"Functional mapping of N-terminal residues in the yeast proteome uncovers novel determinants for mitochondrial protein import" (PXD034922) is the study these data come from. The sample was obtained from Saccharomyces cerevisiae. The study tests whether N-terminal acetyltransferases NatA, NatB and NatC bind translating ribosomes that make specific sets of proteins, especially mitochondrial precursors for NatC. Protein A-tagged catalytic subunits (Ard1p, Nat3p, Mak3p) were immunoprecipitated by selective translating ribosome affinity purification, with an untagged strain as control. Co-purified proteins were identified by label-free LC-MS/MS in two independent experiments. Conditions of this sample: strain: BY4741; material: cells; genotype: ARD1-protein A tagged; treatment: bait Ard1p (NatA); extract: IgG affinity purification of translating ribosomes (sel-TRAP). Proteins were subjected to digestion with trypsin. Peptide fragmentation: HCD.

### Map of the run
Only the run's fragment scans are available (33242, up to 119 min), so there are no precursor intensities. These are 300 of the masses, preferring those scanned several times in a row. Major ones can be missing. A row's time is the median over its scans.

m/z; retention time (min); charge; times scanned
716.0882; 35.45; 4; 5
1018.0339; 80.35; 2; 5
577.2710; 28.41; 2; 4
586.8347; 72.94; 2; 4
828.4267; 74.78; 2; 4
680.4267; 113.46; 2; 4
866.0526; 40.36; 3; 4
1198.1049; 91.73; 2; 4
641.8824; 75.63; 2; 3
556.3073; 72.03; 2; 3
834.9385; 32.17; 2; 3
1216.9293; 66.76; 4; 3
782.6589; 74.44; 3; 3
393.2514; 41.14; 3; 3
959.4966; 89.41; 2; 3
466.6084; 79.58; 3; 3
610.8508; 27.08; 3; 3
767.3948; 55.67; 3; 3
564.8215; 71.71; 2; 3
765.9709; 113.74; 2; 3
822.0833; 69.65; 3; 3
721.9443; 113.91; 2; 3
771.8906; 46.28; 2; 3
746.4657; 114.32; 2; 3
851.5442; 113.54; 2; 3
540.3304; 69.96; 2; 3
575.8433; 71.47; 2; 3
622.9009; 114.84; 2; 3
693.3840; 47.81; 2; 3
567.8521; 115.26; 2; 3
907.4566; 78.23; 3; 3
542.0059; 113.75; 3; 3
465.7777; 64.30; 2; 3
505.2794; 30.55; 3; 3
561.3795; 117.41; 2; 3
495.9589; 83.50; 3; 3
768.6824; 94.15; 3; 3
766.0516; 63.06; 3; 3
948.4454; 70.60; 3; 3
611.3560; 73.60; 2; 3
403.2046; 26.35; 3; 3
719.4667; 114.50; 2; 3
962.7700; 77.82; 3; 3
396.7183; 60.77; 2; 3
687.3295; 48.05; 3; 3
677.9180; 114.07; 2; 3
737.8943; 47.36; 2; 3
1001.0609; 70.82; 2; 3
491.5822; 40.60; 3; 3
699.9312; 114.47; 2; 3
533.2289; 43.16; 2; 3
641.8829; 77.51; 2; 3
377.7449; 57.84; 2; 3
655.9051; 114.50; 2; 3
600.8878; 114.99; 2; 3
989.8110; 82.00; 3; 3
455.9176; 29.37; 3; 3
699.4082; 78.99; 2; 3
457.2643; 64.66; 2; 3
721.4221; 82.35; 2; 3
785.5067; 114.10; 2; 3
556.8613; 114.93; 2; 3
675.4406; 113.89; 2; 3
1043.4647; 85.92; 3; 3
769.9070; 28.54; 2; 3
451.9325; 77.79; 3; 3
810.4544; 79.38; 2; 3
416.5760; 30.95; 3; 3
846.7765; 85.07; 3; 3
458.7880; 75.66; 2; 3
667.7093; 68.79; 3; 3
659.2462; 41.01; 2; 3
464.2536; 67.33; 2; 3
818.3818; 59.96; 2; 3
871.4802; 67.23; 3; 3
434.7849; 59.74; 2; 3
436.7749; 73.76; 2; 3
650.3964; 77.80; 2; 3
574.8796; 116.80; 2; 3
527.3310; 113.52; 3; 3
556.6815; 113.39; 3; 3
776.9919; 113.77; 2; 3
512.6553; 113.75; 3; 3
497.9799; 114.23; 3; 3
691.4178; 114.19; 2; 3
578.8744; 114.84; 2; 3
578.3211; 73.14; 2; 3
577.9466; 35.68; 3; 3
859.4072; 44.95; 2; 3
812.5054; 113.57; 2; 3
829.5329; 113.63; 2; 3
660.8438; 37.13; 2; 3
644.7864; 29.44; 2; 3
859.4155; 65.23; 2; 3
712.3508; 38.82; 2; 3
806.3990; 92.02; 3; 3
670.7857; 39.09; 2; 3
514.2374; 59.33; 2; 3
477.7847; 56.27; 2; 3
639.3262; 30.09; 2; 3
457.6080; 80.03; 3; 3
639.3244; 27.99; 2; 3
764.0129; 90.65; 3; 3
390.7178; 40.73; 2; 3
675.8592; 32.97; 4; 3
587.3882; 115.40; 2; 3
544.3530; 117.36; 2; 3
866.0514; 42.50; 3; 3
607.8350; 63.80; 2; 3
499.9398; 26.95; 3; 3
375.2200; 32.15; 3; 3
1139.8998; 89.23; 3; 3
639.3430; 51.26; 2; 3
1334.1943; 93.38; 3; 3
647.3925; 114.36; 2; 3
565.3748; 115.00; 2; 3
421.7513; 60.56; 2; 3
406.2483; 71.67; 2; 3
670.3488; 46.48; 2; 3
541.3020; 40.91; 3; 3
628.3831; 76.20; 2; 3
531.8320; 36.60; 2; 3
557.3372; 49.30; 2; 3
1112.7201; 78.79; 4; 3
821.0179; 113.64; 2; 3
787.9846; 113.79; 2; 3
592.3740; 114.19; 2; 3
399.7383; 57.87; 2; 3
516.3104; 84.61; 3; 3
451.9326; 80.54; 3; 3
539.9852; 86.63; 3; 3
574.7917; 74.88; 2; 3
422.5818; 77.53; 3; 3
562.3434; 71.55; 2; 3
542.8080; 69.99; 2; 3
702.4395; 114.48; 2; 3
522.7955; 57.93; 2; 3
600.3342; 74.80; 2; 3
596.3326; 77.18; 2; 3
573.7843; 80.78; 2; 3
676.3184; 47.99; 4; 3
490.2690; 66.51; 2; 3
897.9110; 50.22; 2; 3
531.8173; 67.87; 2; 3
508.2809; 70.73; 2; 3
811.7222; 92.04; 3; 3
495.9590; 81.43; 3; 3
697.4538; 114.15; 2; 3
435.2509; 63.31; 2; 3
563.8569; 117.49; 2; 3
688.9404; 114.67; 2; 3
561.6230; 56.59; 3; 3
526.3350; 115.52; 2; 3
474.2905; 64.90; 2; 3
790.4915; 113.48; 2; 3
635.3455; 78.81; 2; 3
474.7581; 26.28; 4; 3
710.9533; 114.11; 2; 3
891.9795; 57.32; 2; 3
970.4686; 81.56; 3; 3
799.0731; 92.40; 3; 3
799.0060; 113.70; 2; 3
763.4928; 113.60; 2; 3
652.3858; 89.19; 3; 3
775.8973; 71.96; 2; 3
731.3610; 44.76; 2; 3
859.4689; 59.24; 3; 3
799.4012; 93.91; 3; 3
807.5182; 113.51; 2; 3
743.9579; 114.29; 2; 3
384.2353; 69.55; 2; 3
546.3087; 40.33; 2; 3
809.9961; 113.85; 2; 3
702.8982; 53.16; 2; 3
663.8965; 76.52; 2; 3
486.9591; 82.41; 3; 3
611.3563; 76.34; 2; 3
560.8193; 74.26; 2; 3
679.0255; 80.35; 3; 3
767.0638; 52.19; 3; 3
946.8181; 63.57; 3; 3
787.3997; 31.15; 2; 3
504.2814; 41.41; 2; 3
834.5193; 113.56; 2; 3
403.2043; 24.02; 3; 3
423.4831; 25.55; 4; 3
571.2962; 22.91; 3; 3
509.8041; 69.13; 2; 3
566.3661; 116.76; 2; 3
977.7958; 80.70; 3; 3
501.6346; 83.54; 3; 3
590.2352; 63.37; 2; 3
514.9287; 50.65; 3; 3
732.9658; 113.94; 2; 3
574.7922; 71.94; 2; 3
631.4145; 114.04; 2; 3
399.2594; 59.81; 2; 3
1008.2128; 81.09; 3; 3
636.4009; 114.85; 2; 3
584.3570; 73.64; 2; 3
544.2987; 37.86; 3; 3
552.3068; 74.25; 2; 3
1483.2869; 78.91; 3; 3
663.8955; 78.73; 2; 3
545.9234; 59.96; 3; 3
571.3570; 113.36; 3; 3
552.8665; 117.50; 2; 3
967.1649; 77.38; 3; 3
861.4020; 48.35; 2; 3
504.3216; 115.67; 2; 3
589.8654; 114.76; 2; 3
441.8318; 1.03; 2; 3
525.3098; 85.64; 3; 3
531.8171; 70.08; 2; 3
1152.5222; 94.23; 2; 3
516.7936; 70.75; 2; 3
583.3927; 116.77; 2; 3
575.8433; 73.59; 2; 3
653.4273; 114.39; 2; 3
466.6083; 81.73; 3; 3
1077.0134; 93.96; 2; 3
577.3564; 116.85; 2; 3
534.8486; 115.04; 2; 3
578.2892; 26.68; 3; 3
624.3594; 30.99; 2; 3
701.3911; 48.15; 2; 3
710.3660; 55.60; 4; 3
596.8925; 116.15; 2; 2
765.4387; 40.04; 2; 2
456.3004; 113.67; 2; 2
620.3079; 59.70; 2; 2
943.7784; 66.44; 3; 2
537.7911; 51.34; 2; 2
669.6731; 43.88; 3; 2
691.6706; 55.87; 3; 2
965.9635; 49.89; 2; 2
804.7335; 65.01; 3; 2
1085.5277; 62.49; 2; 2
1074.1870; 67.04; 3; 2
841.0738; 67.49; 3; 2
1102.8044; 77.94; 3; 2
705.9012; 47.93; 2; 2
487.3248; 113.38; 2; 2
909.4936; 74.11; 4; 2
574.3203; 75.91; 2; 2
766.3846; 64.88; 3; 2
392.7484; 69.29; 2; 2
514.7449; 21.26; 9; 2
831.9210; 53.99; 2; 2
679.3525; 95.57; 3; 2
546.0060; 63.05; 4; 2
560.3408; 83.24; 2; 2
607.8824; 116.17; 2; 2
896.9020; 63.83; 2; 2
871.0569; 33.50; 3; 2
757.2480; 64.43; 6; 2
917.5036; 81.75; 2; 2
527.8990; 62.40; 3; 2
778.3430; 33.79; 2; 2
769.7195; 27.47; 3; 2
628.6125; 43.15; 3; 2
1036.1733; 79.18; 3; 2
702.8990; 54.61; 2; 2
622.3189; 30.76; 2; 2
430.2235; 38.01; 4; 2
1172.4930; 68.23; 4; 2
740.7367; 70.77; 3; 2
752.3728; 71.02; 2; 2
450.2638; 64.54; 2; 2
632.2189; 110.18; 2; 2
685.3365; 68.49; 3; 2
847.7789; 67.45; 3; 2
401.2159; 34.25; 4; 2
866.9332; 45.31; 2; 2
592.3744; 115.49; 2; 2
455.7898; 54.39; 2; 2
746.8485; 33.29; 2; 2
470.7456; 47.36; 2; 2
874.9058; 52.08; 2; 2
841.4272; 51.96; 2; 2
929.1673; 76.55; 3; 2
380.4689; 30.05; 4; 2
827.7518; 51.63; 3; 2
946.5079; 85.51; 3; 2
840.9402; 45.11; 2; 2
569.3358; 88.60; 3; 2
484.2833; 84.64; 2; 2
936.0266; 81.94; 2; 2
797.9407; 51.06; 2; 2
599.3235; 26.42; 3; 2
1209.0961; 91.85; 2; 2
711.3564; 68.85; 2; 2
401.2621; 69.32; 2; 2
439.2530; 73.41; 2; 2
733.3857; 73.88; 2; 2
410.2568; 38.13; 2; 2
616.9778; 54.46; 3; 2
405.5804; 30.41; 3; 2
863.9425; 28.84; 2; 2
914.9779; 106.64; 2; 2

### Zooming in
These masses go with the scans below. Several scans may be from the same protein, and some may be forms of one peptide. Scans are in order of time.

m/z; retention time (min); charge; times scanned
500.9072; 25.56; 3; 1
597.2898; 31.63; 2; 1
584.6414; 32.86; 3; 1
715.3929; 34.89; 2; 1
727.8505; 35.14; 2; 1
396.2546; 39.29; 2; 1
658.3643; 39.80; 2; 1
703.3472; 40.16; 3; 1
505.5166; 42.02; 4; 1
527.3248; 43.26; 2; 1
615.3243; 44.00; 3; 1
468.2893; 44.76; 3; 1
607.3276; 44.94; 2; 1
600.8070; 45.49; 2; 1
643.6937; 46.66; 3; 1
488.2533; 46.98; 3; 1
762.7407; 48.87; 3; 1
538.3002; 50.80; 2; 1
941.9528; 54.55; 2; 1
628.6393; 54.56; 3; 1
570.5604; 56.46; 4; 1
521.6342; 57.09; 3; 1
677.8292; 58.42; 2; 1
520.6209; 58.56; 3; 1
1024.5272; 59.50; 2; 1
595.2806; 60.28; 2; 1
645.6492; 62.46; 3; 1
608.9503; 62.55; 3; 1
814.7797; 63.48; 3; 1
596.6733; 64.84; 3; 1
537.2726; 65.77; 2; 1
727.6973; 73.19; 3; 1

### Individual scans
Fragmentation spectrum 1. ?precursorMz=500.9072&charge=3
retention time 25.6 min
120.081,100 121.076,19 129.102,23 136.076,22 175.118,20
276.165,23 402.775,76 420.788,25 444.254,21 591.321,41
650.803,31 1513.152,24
Marked peaks:
- b2-NH3 2+, 120.08
- y1, 175.12
- y2, 276.17
- b4, 444.25
- b5, 591.32
Interpretation: RVTSFEEDNFTR
Confidence: strong

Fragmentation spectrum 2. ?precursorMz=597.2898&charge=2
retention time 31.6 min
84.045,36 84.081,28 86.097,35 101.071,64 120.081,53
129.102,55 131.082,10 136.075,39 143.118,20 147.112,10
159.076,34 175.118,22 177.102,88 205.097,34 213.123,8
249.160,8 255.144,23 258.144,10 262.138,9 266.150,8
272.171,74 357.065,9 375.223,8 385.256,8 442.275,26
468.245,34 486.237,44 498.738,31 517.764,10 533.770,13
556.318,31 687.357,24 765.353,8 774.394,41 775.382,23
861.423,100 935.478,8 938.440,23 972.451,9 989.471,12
Marked peaks:
- immonium Q-NH3, 84.05
- immonium L/I, 86.10
- immonium Q, 101.07
- immonium F, 120.08
- y1, 175.12
- a2, 177.10
- b2, 205.10
- y2-NH3, 255.14
- y2, 272.17
- y3, 385.26
- y4, 442.28
- y9-H2O 2+, 486.24
- y5, 556.32
- y6, 687.36
- y7, 774.39
- y8, 861.42
- y9-NH3, 972.45
- y9, 989.47
Interpretation: GFQSSMNGIPR
Confidence: very strong

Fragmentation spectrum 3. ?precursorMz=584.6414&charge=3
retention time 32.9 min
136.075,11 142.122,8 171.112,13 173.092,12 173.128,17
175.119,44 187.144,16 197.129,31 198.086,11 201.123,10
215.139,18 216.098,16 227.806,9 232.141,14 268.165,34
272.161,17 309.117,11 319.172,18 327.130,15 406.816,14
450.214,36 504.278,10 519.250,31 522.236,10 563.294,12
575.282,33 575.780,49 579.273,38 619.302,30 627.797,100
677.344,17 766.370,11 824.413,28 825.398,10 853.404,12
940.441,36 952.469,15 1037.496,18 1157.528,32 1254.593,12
Marked peaks:
- y1, 175.12
- a2, 187.14
- b2-H2O, 197.13
- b2, 215.14
- b3-H2O, 268.17
- internal-TAV, 272.16
- y8-NH3 2+, 522.24
- y9 2+, 579.27
- y10 2+, 627.80
- y9, 1157.53
- y10, 1254.59
Interpretation: ITAVLPPQQTHFEDR
Confidence: strong

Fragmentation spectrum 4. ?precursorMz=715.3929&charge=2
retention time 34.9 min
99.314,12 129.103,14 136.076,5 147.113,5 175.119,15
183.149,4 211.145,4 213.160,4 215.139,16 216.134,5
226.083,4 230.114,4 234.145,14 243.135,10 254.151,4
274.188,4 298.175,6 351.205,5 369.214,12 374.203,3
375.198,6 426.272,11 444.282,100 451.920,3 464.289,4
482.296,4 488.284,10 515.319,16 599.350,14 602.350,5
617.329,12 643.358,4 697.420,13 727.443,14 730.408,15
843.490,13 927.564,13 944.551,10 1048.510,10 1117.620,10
Marked peaks:
- y1-H2O, 129.10
- y1, 147.11
- a2, 215.14
- b2, 243.14
- y3, 375.20
- y4, 488.28
- y5, 617.33
- y6, 730.41
- y7, 843.49
- y8, 944.55
Interpretation: IENQTLIEINNK as its M+1 isotope
Confidence: very strong

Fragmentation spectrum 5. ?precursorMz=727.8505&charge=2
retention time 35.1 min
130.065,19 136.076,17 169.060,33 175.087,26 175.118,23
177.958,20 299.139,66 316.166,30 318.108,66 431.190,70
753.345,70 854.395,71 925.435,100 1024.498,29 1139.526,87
Marked peaks: nothing assigned
Interpretation: not identified

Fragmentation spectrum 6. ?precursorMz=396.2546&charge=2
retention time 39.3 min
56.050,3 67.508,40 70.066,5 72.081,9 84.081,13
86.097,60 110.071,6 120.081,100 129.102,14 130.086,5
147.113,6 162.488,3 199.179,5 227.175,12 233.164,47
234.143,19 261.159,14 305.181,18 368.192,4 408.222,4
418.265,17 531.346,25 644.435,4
Marked peaks:
- immonium K-NH3, 84.08
- immonium L/I, 86.10
- immonium F, 120.08
- y1-H2O, 129.10
- y1-NH3, 130.09
- y1, 147.11
- internal-LI-CO, 199.18
- internal-LI, 227.18
- a2, 233.16
- y2, 234.14
- b2, 261.16
- y3, 305.18
- y4, 418.27
- y5, 531.35
- y6, 644.44
Interpretation: FLILASK
Confidence: very strong

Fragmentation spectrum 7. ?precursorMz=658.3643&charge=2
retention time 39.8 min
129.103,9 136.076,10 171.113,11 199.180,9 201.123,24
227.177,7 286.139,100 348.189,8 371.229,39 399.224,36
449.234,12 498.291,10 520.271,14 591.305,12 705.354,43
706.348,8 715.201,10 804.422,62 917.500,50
Marked peaks:
- y1-H2O, 129.10
- b2, 171.11
- internal-IL-CO, 199.18
- internal-IL, 227.18
- b3, 286.14
- y4, 348.19
- a4, 371.23
- b4, 399.22
- y5, 449.23
- y6, 520.27
- y7, 591.31
- y8, 705.35
- y9, 804.42
- y10, 917.50
Interpretation: IGDILVNAATGSGK
Confidence: very strong

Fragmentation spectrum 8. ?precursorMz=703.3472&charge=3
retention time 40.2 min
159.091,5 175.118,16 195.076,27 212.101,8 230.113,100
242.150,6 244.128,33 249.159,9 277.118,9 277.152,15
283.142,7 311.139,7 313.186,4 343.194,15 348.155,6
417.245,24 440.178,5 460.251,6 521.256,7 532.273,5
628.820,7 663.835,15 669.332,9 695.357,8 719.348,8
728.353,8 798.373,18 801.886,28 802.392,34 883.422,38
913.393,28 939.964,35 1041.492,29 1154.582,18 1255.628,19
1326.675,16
Marked peaks:
- y1, 175.12
- b2-H2O, 212.10
- b2, 230.11
- internal-QL, 242.15
- internal-KD, 244.13
- internal-LY-CO, 249.16
- internal-FE, 277.12
- internal-LY, 277.15
- internal-YF-CO, 283.14
- internal-YF, 311.14
- b3, 343.19
- internal-FEA, 348.16
- y3, 417.25
- internal-YFE, 440.18
- y8 2+, 521.26
- y4, 532.27
- y11 2+, 663.84
- y5, 669.33
- y12-H2O 2+, 719.35
- y12 2+, 728.35
- y6, 798.37
- y13 2+, 801.89
- y13 2+ iso1, 802.39
- y14 2+, 883.42
- y7, 913.39
- y15 2+, 939.96
- y8, 1041.49
- y9, 1154.58
- y10, 1255.63
- y11, 1326.68
Interpretation: TQLYFEATLKDEHDLER
Confidence: very strong

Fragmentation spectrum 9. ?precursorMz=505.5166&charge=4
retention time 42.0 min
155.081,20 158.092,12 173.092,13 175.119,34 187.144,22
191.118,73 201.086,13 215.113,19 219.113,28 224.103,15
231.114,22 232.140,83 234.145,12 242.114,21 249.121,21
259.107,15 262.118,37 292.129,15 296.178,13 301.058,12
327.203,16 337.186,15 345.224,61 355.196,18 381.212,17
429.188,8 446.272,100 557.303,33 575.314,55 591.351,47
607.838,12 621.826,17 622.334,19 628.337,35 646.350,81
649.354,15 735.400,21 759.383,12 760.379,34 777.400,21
Marked peaks:
- internal-PG, 155.08
- y1-NH3, 158.09
- internal-AE-CO, 173.09
- y1, 175.12
- a2, 191.12
- internal-AE, 201.09
- y2-NH3, 215.11
- b2, 219.11
- internal-PGS-H2O, 224.10
- y2, 232.14
- internal-PGS, 242.11
- internal-YQ, 292.13
- y3, 345.22
- internal-PGSL, 355.20
- internal-YQH, 429.19
- y4, 446.27
- y5-H2O, 557.30
- y5, 575.31
- y6-H2O, 628.34
- y6, 646.35
- y7-H2O, 759.38
- b6, 760.38
- y7, 777.40
Interpretation: AFYQHLKPGSLMAETIGR
Confidence: very strong

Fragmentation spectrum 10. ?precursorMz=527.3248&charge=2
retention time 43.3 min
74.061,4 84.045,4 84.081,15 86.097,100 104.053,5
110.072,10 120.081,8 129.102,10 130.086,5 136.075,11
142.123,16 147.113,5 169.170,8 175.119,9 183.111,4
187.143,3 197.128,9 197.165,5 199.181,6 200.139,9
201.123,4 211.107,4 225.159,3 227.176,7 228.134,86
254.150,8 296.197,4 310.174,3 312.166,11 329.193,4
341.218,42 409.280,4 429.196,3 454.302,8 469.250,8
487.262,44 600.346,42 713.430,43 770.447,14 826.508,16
Marked peaks:
- immonium T, 74.06
- immonium L/I, 86.10
- y1, 175.12
- internal-IL-CO, 199.18
- a2, 200.14
- b2-NH3, 211.11
- internal-IL, 227.18
- b2, 228.13
- y3-NH3, 312.17
- y3, 329.19
- b3, 341.22
- b4, 454.30
- y5-H2O, 469.25
- y5, 487.26
- y6, 600.35
- y7, 713.43
- y8, 826.51
Interpretation: INILIGTPGR
Confidence: very strong

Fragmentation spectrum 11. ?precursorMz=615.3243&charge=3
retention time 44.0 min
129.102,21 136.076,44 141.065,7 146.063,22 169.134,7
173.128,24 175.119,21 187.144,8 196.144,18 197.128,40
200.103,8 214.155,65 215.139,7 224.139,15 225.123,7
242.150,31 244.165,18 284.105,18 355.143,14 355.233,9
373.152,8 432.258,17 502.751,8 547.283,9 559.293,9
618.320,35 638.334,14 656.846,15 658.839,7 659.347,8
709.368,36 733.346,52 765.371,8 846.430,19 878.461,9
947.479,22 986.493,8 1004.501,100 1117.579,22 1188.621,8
Marked peaks: nothing assigned
Interpretation: unassigned

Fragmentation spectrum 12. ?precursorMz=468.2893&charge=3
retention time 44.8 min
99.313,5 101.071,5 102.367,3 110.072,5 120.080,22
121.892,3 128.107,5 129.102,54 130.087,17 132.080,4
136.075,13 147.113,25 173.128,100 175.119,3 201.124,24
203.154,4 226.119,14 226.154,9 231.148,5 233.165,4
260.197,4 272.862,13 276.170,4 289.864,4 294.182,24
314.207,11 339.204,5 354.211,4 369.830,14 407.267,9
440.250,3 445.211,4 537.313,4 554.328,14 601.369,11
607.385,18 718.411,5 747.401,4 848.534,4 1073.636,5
Marked peaks:
- immonium Q, 101.07
- immonium F, 120.08
- y1-H2O, 129.10
- y1-NH3, 130.09
- y1, 147.11
- a2, 173.13
- b2, 201.12
- internal-PQ, 226.12
- internal-KP, 226.15
- y2-H2O, 276.17
- y2, 294.18
- internal-SLL, 314.21
- internal-PQL, 339.20
- internal-KPQ, 354.21
- y3, 407.27
- y9 2+, 537.31
- b5, 554.33
- y10 2+, 601.37
- y5, 607.39
- y6-NH3, 718.41
- y7, 848.53
- y9, 1073.64
Interpretation: SIKPQLQSLLFK as its M+1 isotope
Confidence: very strong

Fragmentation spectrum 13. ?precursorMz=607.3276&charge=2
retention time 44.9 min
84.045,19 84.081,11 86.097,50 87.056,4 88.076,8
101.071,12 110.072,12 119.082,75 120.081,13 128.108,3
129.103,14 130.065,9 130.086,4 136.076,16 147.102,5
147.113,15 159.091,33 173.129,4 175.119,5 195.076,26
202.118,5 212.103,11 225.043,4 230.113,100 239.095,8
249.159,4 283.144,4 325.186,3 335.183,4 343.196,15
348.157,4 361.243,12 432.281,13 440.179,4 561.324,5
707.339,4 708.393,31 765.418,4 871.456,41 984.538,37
Against scan 8, the neutral mass is about 894.38 Da lighter. The peaks in common include that scan's b2 and b3. Moved by the same mass: that scan's y8 to 147.11 (y1 here), y10 to 361.24 (y3 here).
Marked peaks:
- immonium E-H2O, 84.05
- immonium K-NH3, 84.08
- immonium L/I, 86.10
- immonium Q, 101.07
- immonium F, 120.08
- y1-H2O, 129.10
- y1-NH3, 130.09
- immonium Y, 136.08
- y1, 147.11
- a2, 202.12
- b2-H2O, 212.10
- b2, 230.11
- b3-H2O, 325.19
- b3, 343.20
- internal-FEA, 348.16
- y3, 361.24
- y4, 432.28
- internal-YFE, 440.18
- y5, 561.32
- y6, 708.39
- y7, 871.46
- y8, 984.54
Interpretation: TQLYFEATLK
Confidence: very strong

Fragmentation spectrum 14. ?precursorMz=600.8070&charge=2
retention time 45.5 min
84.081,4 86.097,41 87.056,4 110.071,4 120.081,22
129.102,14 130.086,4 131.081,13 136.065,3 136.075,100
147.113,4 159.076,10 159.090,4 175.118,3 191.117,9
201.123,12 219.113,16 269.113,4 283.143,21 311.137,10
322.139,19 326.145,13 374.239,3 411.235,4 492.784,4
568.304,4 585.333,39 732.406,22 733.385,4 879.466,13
Marked peaks:
- immonium K-NH3, 84.08
- immonium L/I, 86.10
- immonium N, 87.06
- immonium F, 120.08
- y1-H2O, 129.10
- y1-NH3, 130.09
- a2, 131.08
- immonium Y, 136.08
- y1, 147.11
- b2, 159.08
- internal-YF-CO, 283.14
- internal-YF, 311.14
- b3, 322.14
- internal-PNN, 326.15
- y3, 374.24
- y5-NH3, 568.30
- y5, 585.33
- y6, 732.41
- y7, 879.47
Interpretation: SAYFFPNNLK
Confidence: very strong

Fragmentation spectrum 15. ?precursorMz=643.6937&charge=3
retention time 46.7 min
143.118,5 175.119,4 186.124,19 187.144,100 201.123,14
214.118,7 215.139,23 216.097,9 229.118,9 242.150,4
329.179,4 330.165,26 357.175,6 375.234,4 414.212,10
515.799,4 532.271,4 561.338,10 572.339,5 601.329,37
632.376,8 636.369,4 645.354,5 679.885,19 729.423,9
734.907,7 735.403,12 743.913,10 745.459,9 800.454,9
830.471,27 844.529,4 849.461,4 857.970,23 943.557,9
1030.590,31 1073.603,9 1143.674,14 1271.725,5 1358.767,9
Marked peaks:
- y1, 175.12
- a2, 187.14
- b2, 215.14
- internal-QI, 242.15
- b3, 330.17
- internal-DQI, 357.18
- y11 2+, 679.89
- y13 2+, 800.45
- y14-NH3 2+, 849.46
- y14 2+, 857.97
- y11, 1358.77
Interpretation: ITDQILQLLKEDSEKR
Confidence: strong

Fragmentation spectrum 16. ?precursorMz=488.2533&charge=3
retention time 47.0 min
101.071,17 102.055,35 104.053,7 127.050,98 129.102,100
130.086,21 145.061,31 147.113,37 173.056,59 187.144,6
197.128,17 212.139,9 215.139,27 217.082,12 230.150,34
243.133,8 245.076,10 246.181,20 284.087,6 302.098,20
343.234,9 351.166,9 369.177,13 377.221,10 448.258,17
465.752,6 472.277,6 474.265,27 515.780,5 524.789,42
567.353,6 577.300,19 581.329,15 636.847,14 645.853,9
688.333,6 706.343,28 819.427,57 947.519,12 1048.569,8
Marked peaks:
- immonium E, 102.06
- immonium M, 104.05
- y1-H2O, 129.10
- y1-NH3, 130.09
- a2, 145.06
- y1, 147.11
- b2, 173.06
- internal-IT-CO, 187.14
- internal-IT-H2O, 197.13
- internal-TK-H2O, 212.14
- internal-IT, 215.14
- internal-DE-CO, 217.08
- internal-TK, 230.15
- internal-EI, 243.13
- internal-DE, 245.08
- y2, 246.18
- b3-H2O, 284.09
- b3, 302.10
- internal-ITK, 343.23
- y3, 377.22
- y4, 448.26
- y8-NH3 2+, 465.75
- internal-EITK, 472.28
- y8 2+, 474.27
- y9-H2O 2+, 515.78
- y9 2+, 524.79
- y5, 577.30
- y10 2+, 581.33
- y11-H2O 2+, 636.85
- y11 2+, 645.85
- y6-H2O, 688.33
- y6, 706.34
- y7, 819.43
- y8, 947.52
- y9, 1048.57
Interpretation: GDEITKLEEAMVK
Confidence: very strong

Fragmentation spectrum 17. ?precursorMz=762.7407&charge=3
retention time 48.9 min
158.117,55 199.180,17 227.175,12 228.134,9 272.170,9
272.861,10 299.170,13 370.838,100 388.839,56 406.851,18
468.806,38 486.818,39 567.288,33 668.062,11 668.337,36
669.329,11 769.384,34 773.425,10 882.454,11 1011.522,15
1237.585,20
Marked peaks:
- a2, 199.18
- b2, 227.18
- y5, 567.29
- y6, 668.34
- y7, 769.38
Interpretation: LLNEAQGHIVSLELTTGATYR
Confidence: strong

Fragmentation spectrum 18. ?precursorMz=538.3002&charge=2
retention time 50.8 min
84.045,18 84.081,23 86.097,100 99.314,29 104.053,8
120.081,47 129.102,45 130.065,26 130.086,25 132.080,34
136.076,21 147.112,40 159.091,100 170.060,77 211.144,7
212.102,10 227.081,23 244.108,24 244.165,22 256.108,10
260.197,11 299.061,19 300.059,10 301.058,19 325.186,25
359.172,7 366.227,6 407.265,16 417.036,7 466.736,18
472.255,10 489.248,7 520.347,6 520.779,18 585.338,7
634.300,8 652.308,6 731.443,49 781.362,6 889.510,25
Marked peaks:
- immonium K-NH3, 84.08
- immonium L/I, 86.10
- immonium F, 120.08
- y1-H2O, 129.10
- y1-NH3, 130.09
- y1, 147.11
- immonium W, 159.09
- internal-PN, 212.10
- b2, 244.11
- y2, 260.20
- internal-PNI, 325.19
- y6 2+, 366.23
- y3, 407.27
- internal-PNIF, 472.26
- y4, 520.35
- internal-PNIFI, 585.34
- b6-NH3, 652.31
- y6, 731.44
- y8, 889.51
Interpretation: WGTPNIFIK
Confidence: very strong

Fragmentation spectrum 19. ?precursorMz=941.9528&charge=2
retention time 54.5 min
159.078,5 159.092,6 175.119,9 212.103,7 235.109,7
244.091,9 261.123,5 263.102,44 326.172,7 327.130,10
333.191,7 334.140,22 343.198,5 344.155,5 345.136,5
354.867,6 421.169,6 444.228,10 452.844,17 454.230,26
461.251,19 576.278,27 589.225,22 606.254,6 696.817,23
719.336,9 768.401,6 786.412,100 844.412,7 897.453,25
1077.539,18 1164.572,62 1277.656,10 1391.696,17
Marked peaks:
- internal-AS, 159.08
- immonium W, 159.09
- a2, 235.11
- internal-DQ, 244.09
- b2, 263.10
- internal-PID, 326.17
- y2, 333.19
- b3, 334.14
- internal-ASAN, 344.16
- b4, 421.17
- y3-NH3, 444.23
- internal-QPID, 454.23
- y3, 461.25
- y4, 576.28
- b6-NH3, 589.23
- b6, 606.25
- b7, 719.34
- y6-H2O, 768.40
- y6, 786.41
- y7-NH3, 897.45
- y8, 1077.54
- y9, 1164.57
- y10, 1277.66
- y11, 1391.70
Interpretation: FDASANLSYQPIDQWK
Confidence: very strong

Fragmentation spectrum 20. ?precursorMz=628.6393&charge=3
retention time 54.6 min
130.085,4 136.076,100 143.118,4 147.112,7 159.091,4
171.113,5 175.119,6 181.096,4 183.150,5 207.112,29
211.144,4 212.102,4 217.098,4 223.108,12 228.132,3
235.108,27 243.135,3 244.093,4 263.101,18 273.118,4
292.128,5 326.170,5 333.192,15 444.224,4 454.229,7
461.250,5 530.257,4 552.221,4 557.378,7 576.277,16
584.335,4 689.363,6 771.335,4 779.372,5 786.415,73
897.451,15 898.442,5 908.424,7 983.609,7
Marked peaks:
- y1-NH3, 130.09
- immonium Y, 136.08
- y1, 147.11
- immonium W, 159.09
- internal-PI-CO, 183.15
- internal-PI, 211.14
- internal-NL, 228.13
- a2, 235.11
- internal-DQ, 244.09
- b2, 263.10
- internal-SAN, 273.12
- internal-YQ, 292.13
- internal-PID, 326.17
- y2, 333.19
- y3-NH3, 444.22
- internal-QPID, 454.23
- y3, 461.25
- y4, 576.28
- y5, 689.36
- y6, 786.42
- y7-NH3, 897.45
Interpretation: FDASANLSYQPIDQWK as its M+1 isotope
Confidence: strong

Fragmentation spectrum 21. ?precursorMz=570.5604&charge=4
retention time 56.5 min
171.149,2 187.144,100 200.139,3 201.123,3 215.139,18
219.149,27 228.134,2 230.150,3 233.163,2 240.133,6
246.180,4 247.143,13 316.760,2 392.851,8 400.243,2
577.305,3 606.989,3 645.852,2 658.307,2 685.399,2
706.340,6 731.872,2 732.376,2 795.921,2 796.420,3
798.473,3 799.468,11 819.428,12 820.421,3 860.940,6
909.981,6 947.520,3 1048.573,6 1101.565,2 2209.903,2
Compared with scan 16, this peptide measures about 816.47 Da heavier. Recurring here: that scan's y2, y5, y6, y7, y8, y9 and y11 2+.
Marked peaks:
- a2, 187.14
- b2, 215.14
- internal-FV-CO, 219.15
- internal-TK, 230.15
- y2, 246.18
- internal-FV, 247.14
- b7-H2O 2+, 400.24
- y5, 577.31
- y16 3+, 606.99
- y11 2+, 645.85
- y6, 706.34
- y13 2+, 731.87
- y13 2+ iso1, 732.38
- y14 2+, 795.92
- y14 2+ iso1, 796.42
- b7-H2O, 799.47
- y7, 819.43
- y16 2+, 909.98
- y8, 947.52
- y9, 1048.57
Interpretation: TIFVVEKGDEITKLEEAMVK
Confidence: very strong

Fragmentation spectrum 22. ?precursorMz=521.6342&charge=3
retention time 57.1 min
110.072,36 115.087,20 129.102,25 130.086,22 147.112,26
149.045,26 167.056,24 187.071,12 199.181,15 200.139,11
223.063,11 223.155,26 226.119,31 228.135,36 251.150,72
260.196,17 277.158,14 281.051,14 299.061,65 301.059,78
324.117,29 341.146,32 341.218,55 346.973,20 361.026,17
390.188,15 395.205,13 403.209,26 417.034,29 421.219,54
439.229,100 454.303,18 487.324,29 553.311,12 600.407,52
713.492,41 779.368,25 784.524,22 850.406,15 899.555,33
Marked peaks:
- immonium H, 110.07
- y1-H2O, 129.10
- y1-NH3, 130.09
- y1, 147.11
- internal-DA, 187.07
- internal-LN-CO, 200.14
- a2, 223.16
- internal-PQ, 226.12
- internal-LN, 228.14
- b2, 251.15
- y2, 260.20
- internal-PQD, 341.15
- internal-LLN, 341.22
- b7 2+, 390.19
- b4-H2O, 421.22
- b4, 439.23
- internal-LLNL, 454.30
- y4, 487.32
- y5, 600.41
- y6, 713.49
- b7, 779.37
- y7, 784.52
- b8, 850.41
- y8, 899.56
Interpretation: HLSTPQDALLNLIK
Confidence: very strong

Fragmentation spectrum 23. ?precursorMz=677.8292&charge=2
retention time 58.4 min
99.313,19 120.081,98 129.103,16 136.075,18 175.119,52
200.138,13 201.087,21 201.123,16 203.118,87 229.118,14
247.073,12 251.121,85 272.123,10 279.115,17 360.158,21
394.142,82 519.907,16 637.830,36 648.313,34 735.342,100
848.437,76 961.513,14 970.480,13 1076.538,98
Marked peaks:
- immonium F, 120.08
- y1, 175.12
- internal-LS, 201.12
- internal-DL, 229.12
- internal-MD, 247.07
- a2, 251.12
- b2, 279.12
- internal-MDL, 360.16
- b3, 394.14
- y5, 648.31
- y6, 735.34
- y8, 961.51
- y9, 1076.54
Interpretation: FMDLLSNEMVR
Confidence: very strong

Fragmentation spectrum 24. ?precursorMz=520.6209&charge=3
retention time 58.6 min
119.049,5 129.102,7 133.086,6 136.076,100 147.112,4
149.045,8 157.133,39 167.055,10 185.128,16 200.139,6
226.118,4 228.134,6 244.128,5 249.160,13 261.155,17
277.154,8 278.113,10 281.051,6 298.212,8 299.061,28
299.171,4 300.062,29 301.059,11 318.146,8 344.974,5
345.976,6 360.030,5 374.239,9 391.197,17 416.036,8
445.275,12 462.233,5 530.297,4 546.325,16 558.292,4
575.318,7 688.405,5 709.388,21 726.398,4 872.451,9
Marked peaks:
- y1-H2O, 129.10
- immonium Y, 136.08
- y1, 147.11
- a2, 157.13
- b2, 185.13
- internal-NI-CO, 200.14
- internal-NI, 228.13
- y2-NH3, 244.13
- internal-LY-CO, 249.16
- y2, 261.16
- internal-LY, 277.15
- internal-YN, 278.11
- b3, 298.21
- internal-ALN, 299.17
- y3, 374.24
- internal-LYN, 391.20
- y4, 445.28
- y5, 546.33
- b5-NH3, 558.29
- b5, 575.32
- b6, 688.41
- y6, 709.39
- y7, 872.45
Interpretation: AILYNIYYTALNK
Confidence: very strong

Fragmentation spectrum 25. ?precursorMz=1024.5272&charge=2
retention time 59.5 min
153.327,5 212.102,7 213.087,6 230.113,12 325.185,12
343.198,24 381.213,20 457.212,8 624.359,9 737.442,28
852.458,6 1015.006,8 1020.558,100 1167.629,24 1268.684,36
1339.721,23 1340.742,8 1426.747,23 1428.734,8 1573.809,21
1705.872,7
Marked peaks: nothing assigned
Interpretation: none found

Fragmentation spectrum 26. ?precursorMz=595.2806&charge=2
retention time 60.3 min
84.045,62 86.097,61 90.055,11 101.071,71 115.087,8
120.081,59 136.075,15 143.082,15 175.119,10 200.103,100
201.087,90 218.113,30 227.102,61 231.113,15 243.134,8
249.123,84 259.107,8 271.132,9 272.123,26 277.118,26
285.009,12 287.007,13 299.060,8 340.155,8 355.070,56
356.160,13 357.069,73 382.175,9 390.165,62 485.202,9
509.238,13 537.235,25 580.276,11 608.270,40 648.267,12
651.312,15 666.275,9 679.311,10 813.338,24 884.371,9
Marked peaks: nothing assigned
Interpretation: no reliable match

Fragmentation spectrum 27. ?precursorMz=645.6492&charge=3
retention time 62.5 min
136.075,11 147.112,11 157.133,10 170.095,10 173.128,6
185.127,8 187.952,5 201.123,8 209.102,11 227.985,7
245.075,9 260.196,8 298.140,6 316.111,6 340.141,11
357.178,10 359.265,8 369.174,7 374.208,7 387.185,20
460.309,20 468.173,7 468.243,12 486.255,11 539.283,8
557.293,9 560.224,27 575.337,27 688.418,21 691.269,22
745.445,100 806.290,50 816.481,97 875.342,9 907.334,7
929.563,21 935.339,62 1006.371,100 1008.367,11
Marked peaks:
- immonium Y, 136.08
- y1, 147.11
- internal-AL-CO, 157.13
- internal-TV-CO, 173.13
- internal-AL, 185.13
- internal-TV, 201.12
- b2, 209.10
- internal-DE, 245.08
- y2, 260.20
- internal-DEA, 316.11
- b3, 340.14
- internal-AGLD, 357.18
- y3, 359.27
- internal-GLDT, 387.19
- y4, 460.31
- b8 2+, 468.17
- b5, 560.22
- y5, 575.34
- y6, 688.42
- b6, 691.27
- y7, 745.45
- b7, 806.29
- y8, 816.48
- y9, 929.56
- b8, 935.34
- b9, 1006.37
Interpretation: AHMGYMDEALAGLDTVIK
Confidence: very strong

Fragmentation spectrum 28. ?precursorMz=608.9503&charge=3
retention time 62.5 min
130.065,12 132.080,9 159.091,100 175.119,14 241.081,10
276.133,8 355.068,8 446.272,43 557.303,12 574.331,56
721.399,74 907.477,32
Marked peaks:
- immonium W, 159.09
- y1, 175.12
- b2-NH3, 241.08
- internal-FQ, 276.13
- y4, 446.27
- y5-NH3, 557.30
- y5, 574.33
- y6, 721.40
- y7, 907.48
Interpretation: QEESDSIEWFQSALR
Confidence: strong

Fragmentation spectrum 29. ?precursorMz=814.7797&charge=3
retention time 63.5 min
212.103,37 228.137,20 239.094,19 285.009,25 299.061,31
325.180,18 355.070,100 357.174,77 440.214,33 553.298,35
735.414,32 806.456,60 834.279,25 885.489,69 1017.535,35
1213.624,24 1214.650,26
Marked peaks:
- internal-DPNL, 440.21
- b7, 735.41
- b8, 806.46
- y7, 885.49
- b10, 1017.54
- y10, 1213.62
Interpretation: SAINHIVAPNLVNVDPNLLWDK
Confidence: weak

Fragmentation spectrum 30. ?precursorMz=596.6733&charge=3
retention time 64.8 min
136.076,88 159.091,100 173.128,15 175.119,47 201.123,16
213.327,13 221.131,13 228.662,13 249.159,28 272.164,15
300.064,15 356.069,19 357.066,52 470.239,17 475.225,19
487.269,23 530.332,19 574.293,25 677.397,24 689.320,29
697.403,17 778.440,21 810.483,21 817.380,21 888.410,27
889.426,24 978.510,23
Marked peaks:
- y1, 175.12
- b4-NH3, 470.24
- b4, 487.27
- y4, 530.33
- y5, 677.40
- b6, 697.40
- y6, 778.44
- b7, 810.48
- y8, 978.51
Interpretation: KPFNPLLAETFELIR
Confidence: very strong

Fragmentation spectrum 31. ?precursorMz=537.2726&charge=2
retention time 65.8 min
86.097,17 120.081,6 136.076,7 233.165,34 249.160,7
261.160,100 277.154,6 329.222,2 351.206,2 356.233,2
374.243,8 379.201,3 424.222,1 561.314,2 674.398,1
Marked peaks: nothing assigned
Interpretation: none found

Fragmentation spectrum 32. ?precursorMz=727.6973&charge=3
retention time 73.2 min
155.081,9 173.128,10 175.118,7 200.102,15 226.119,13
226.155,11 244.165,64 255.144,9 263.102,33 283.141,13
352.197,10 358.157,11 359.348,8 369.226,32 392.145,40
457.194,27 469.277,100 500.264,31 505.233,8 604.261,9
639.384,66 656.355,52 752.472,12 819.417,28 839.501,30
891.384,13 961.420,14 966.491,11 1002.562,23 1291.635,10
Marked peaks:
- internal-PG, 155.08
- internal-PGA, 226.12
- y2-H2O, 226.16
- y2, 244.17
- b2, 263.10
- b3, 392.15
- internal-PTEE, 457.19
- y5, 469.28
- b4, 505.23
- internal-PTEEF, 604.26
- y7, 639.38
- y8, 752.47
- y9, 839.50
- b8, 961.42
- y10, 1002.56
Interpretation: FDELPTEEFAYSLGLPGAPK
Confidence: very strong

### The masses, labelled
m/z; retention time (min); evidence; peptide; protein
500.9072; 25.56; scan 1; RVTSFEEDNFTR; LCP5
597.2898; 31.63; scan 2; GFQSSMNGIPR; MEX67
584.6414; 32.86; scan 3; ITAVLPPQQTHFEDR; LCP5
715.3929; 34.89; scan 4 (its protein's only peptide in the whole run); IENQTLIEINNK as its M+1 isotope; YKL023W (rests on one peptide)
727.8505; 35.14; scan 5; not assigned; -
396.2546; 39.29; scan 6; FLILASK; SKI3
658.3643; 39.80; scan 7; IGDILVNAATGSGK; DBP6
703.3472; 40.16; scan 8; TQLYFEATLKDEHDLER; NIP1
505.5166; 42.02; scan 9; AFYQHLKPGSLMAETIGR; SKI3
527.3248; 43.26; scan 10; INILIGTPGR; HCA4 (or a close relative)
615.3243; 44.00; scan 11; not assigned; -
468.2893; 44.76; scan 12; SIKPQLQSLLFK as its M+1 isotope; HCA4 (or a close relative)
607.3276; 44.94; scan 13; TQLYFEATLK; NIP1
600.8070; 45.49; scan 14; SAYFFPNNLK; SKI3
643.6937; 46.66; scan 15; ITDQILQLLKEDSEKR; RRP45
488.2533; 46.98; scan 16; GDEITKLEEAMVK; NIP1
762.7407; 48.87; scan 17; LLNEAQGHIVSLELTTGATYR; SMD3
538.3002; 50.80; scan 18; WGTPNIFIK; NIP1
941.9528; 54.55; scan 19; FDASANLSYQPIDQWK; NIP1
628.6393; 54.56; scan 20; FDASANLSYQPIDQWK as its M+1 isotope; NIP1
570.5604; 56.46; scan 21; TIFVVEKGDEITKLEEAMVK; NIP1
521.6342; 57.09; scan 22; HLSTPQDALLNLIK; SKI3
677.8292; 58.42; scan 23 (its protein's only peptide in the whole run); FMDLLSNEMVR; SPT16 (rests on one peptide)
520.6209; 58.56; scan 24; AILYNIYYTALNK; NIP1
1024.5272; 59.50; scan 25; not assigned; -
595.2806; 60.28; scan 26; not assigned; -
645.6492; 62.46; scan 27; AHMGYMDEALAGLDTVIK; SKI3
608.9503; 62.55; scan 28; QEESDSIEWFQSALR; SKI3
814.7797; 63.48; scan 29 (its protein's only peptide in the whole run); SAINHIVAPNLVNVDPNLLWDK (uncertain); UBP7, if the peptide is right (rests on one peptide)
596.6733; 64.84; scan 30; KPFNPLLAETFELIR; OSH3
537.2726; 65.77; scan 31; not assigned; -
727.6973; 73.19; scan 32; FDELPTEEFAYSLGLPGAPK; HCA4 (or a close relative)

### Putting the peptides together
- Scans 1 and 3: 2 peptides of U3 small nucleolar ribonucleoprotein protein LCP5 (LCP5, P40079). These scans cover residues 213-227 and 285-296 of its 357 residues.
- Scans 6, 9, 14, 22, 27 and 28: 6 peptides of Superkiller protein 3 (SKI3, P17883). These scans cover residues 144-175, 553-570, 716-730, 922-928 and 1363-1372 of its 1432 residues.
- Scans 8, 13, 16, 18, 19, 20, 21 and 24: 7 peptides of Eukaryotic translation initiation factor 3 subunit C (NIP1, P32497). These scans cover residues 161-169, 304-319, 411-427, 502-514 and 774-793 of its 812 residues.
- Scans 10, 12 and 32: 3 peptides of ATP-dependent RNA helicase HCA4 (HCA4, P20448). These scans cover residues 163-172, 428-439 and 469-488 of its 770 residues. Each could also come from a close relative.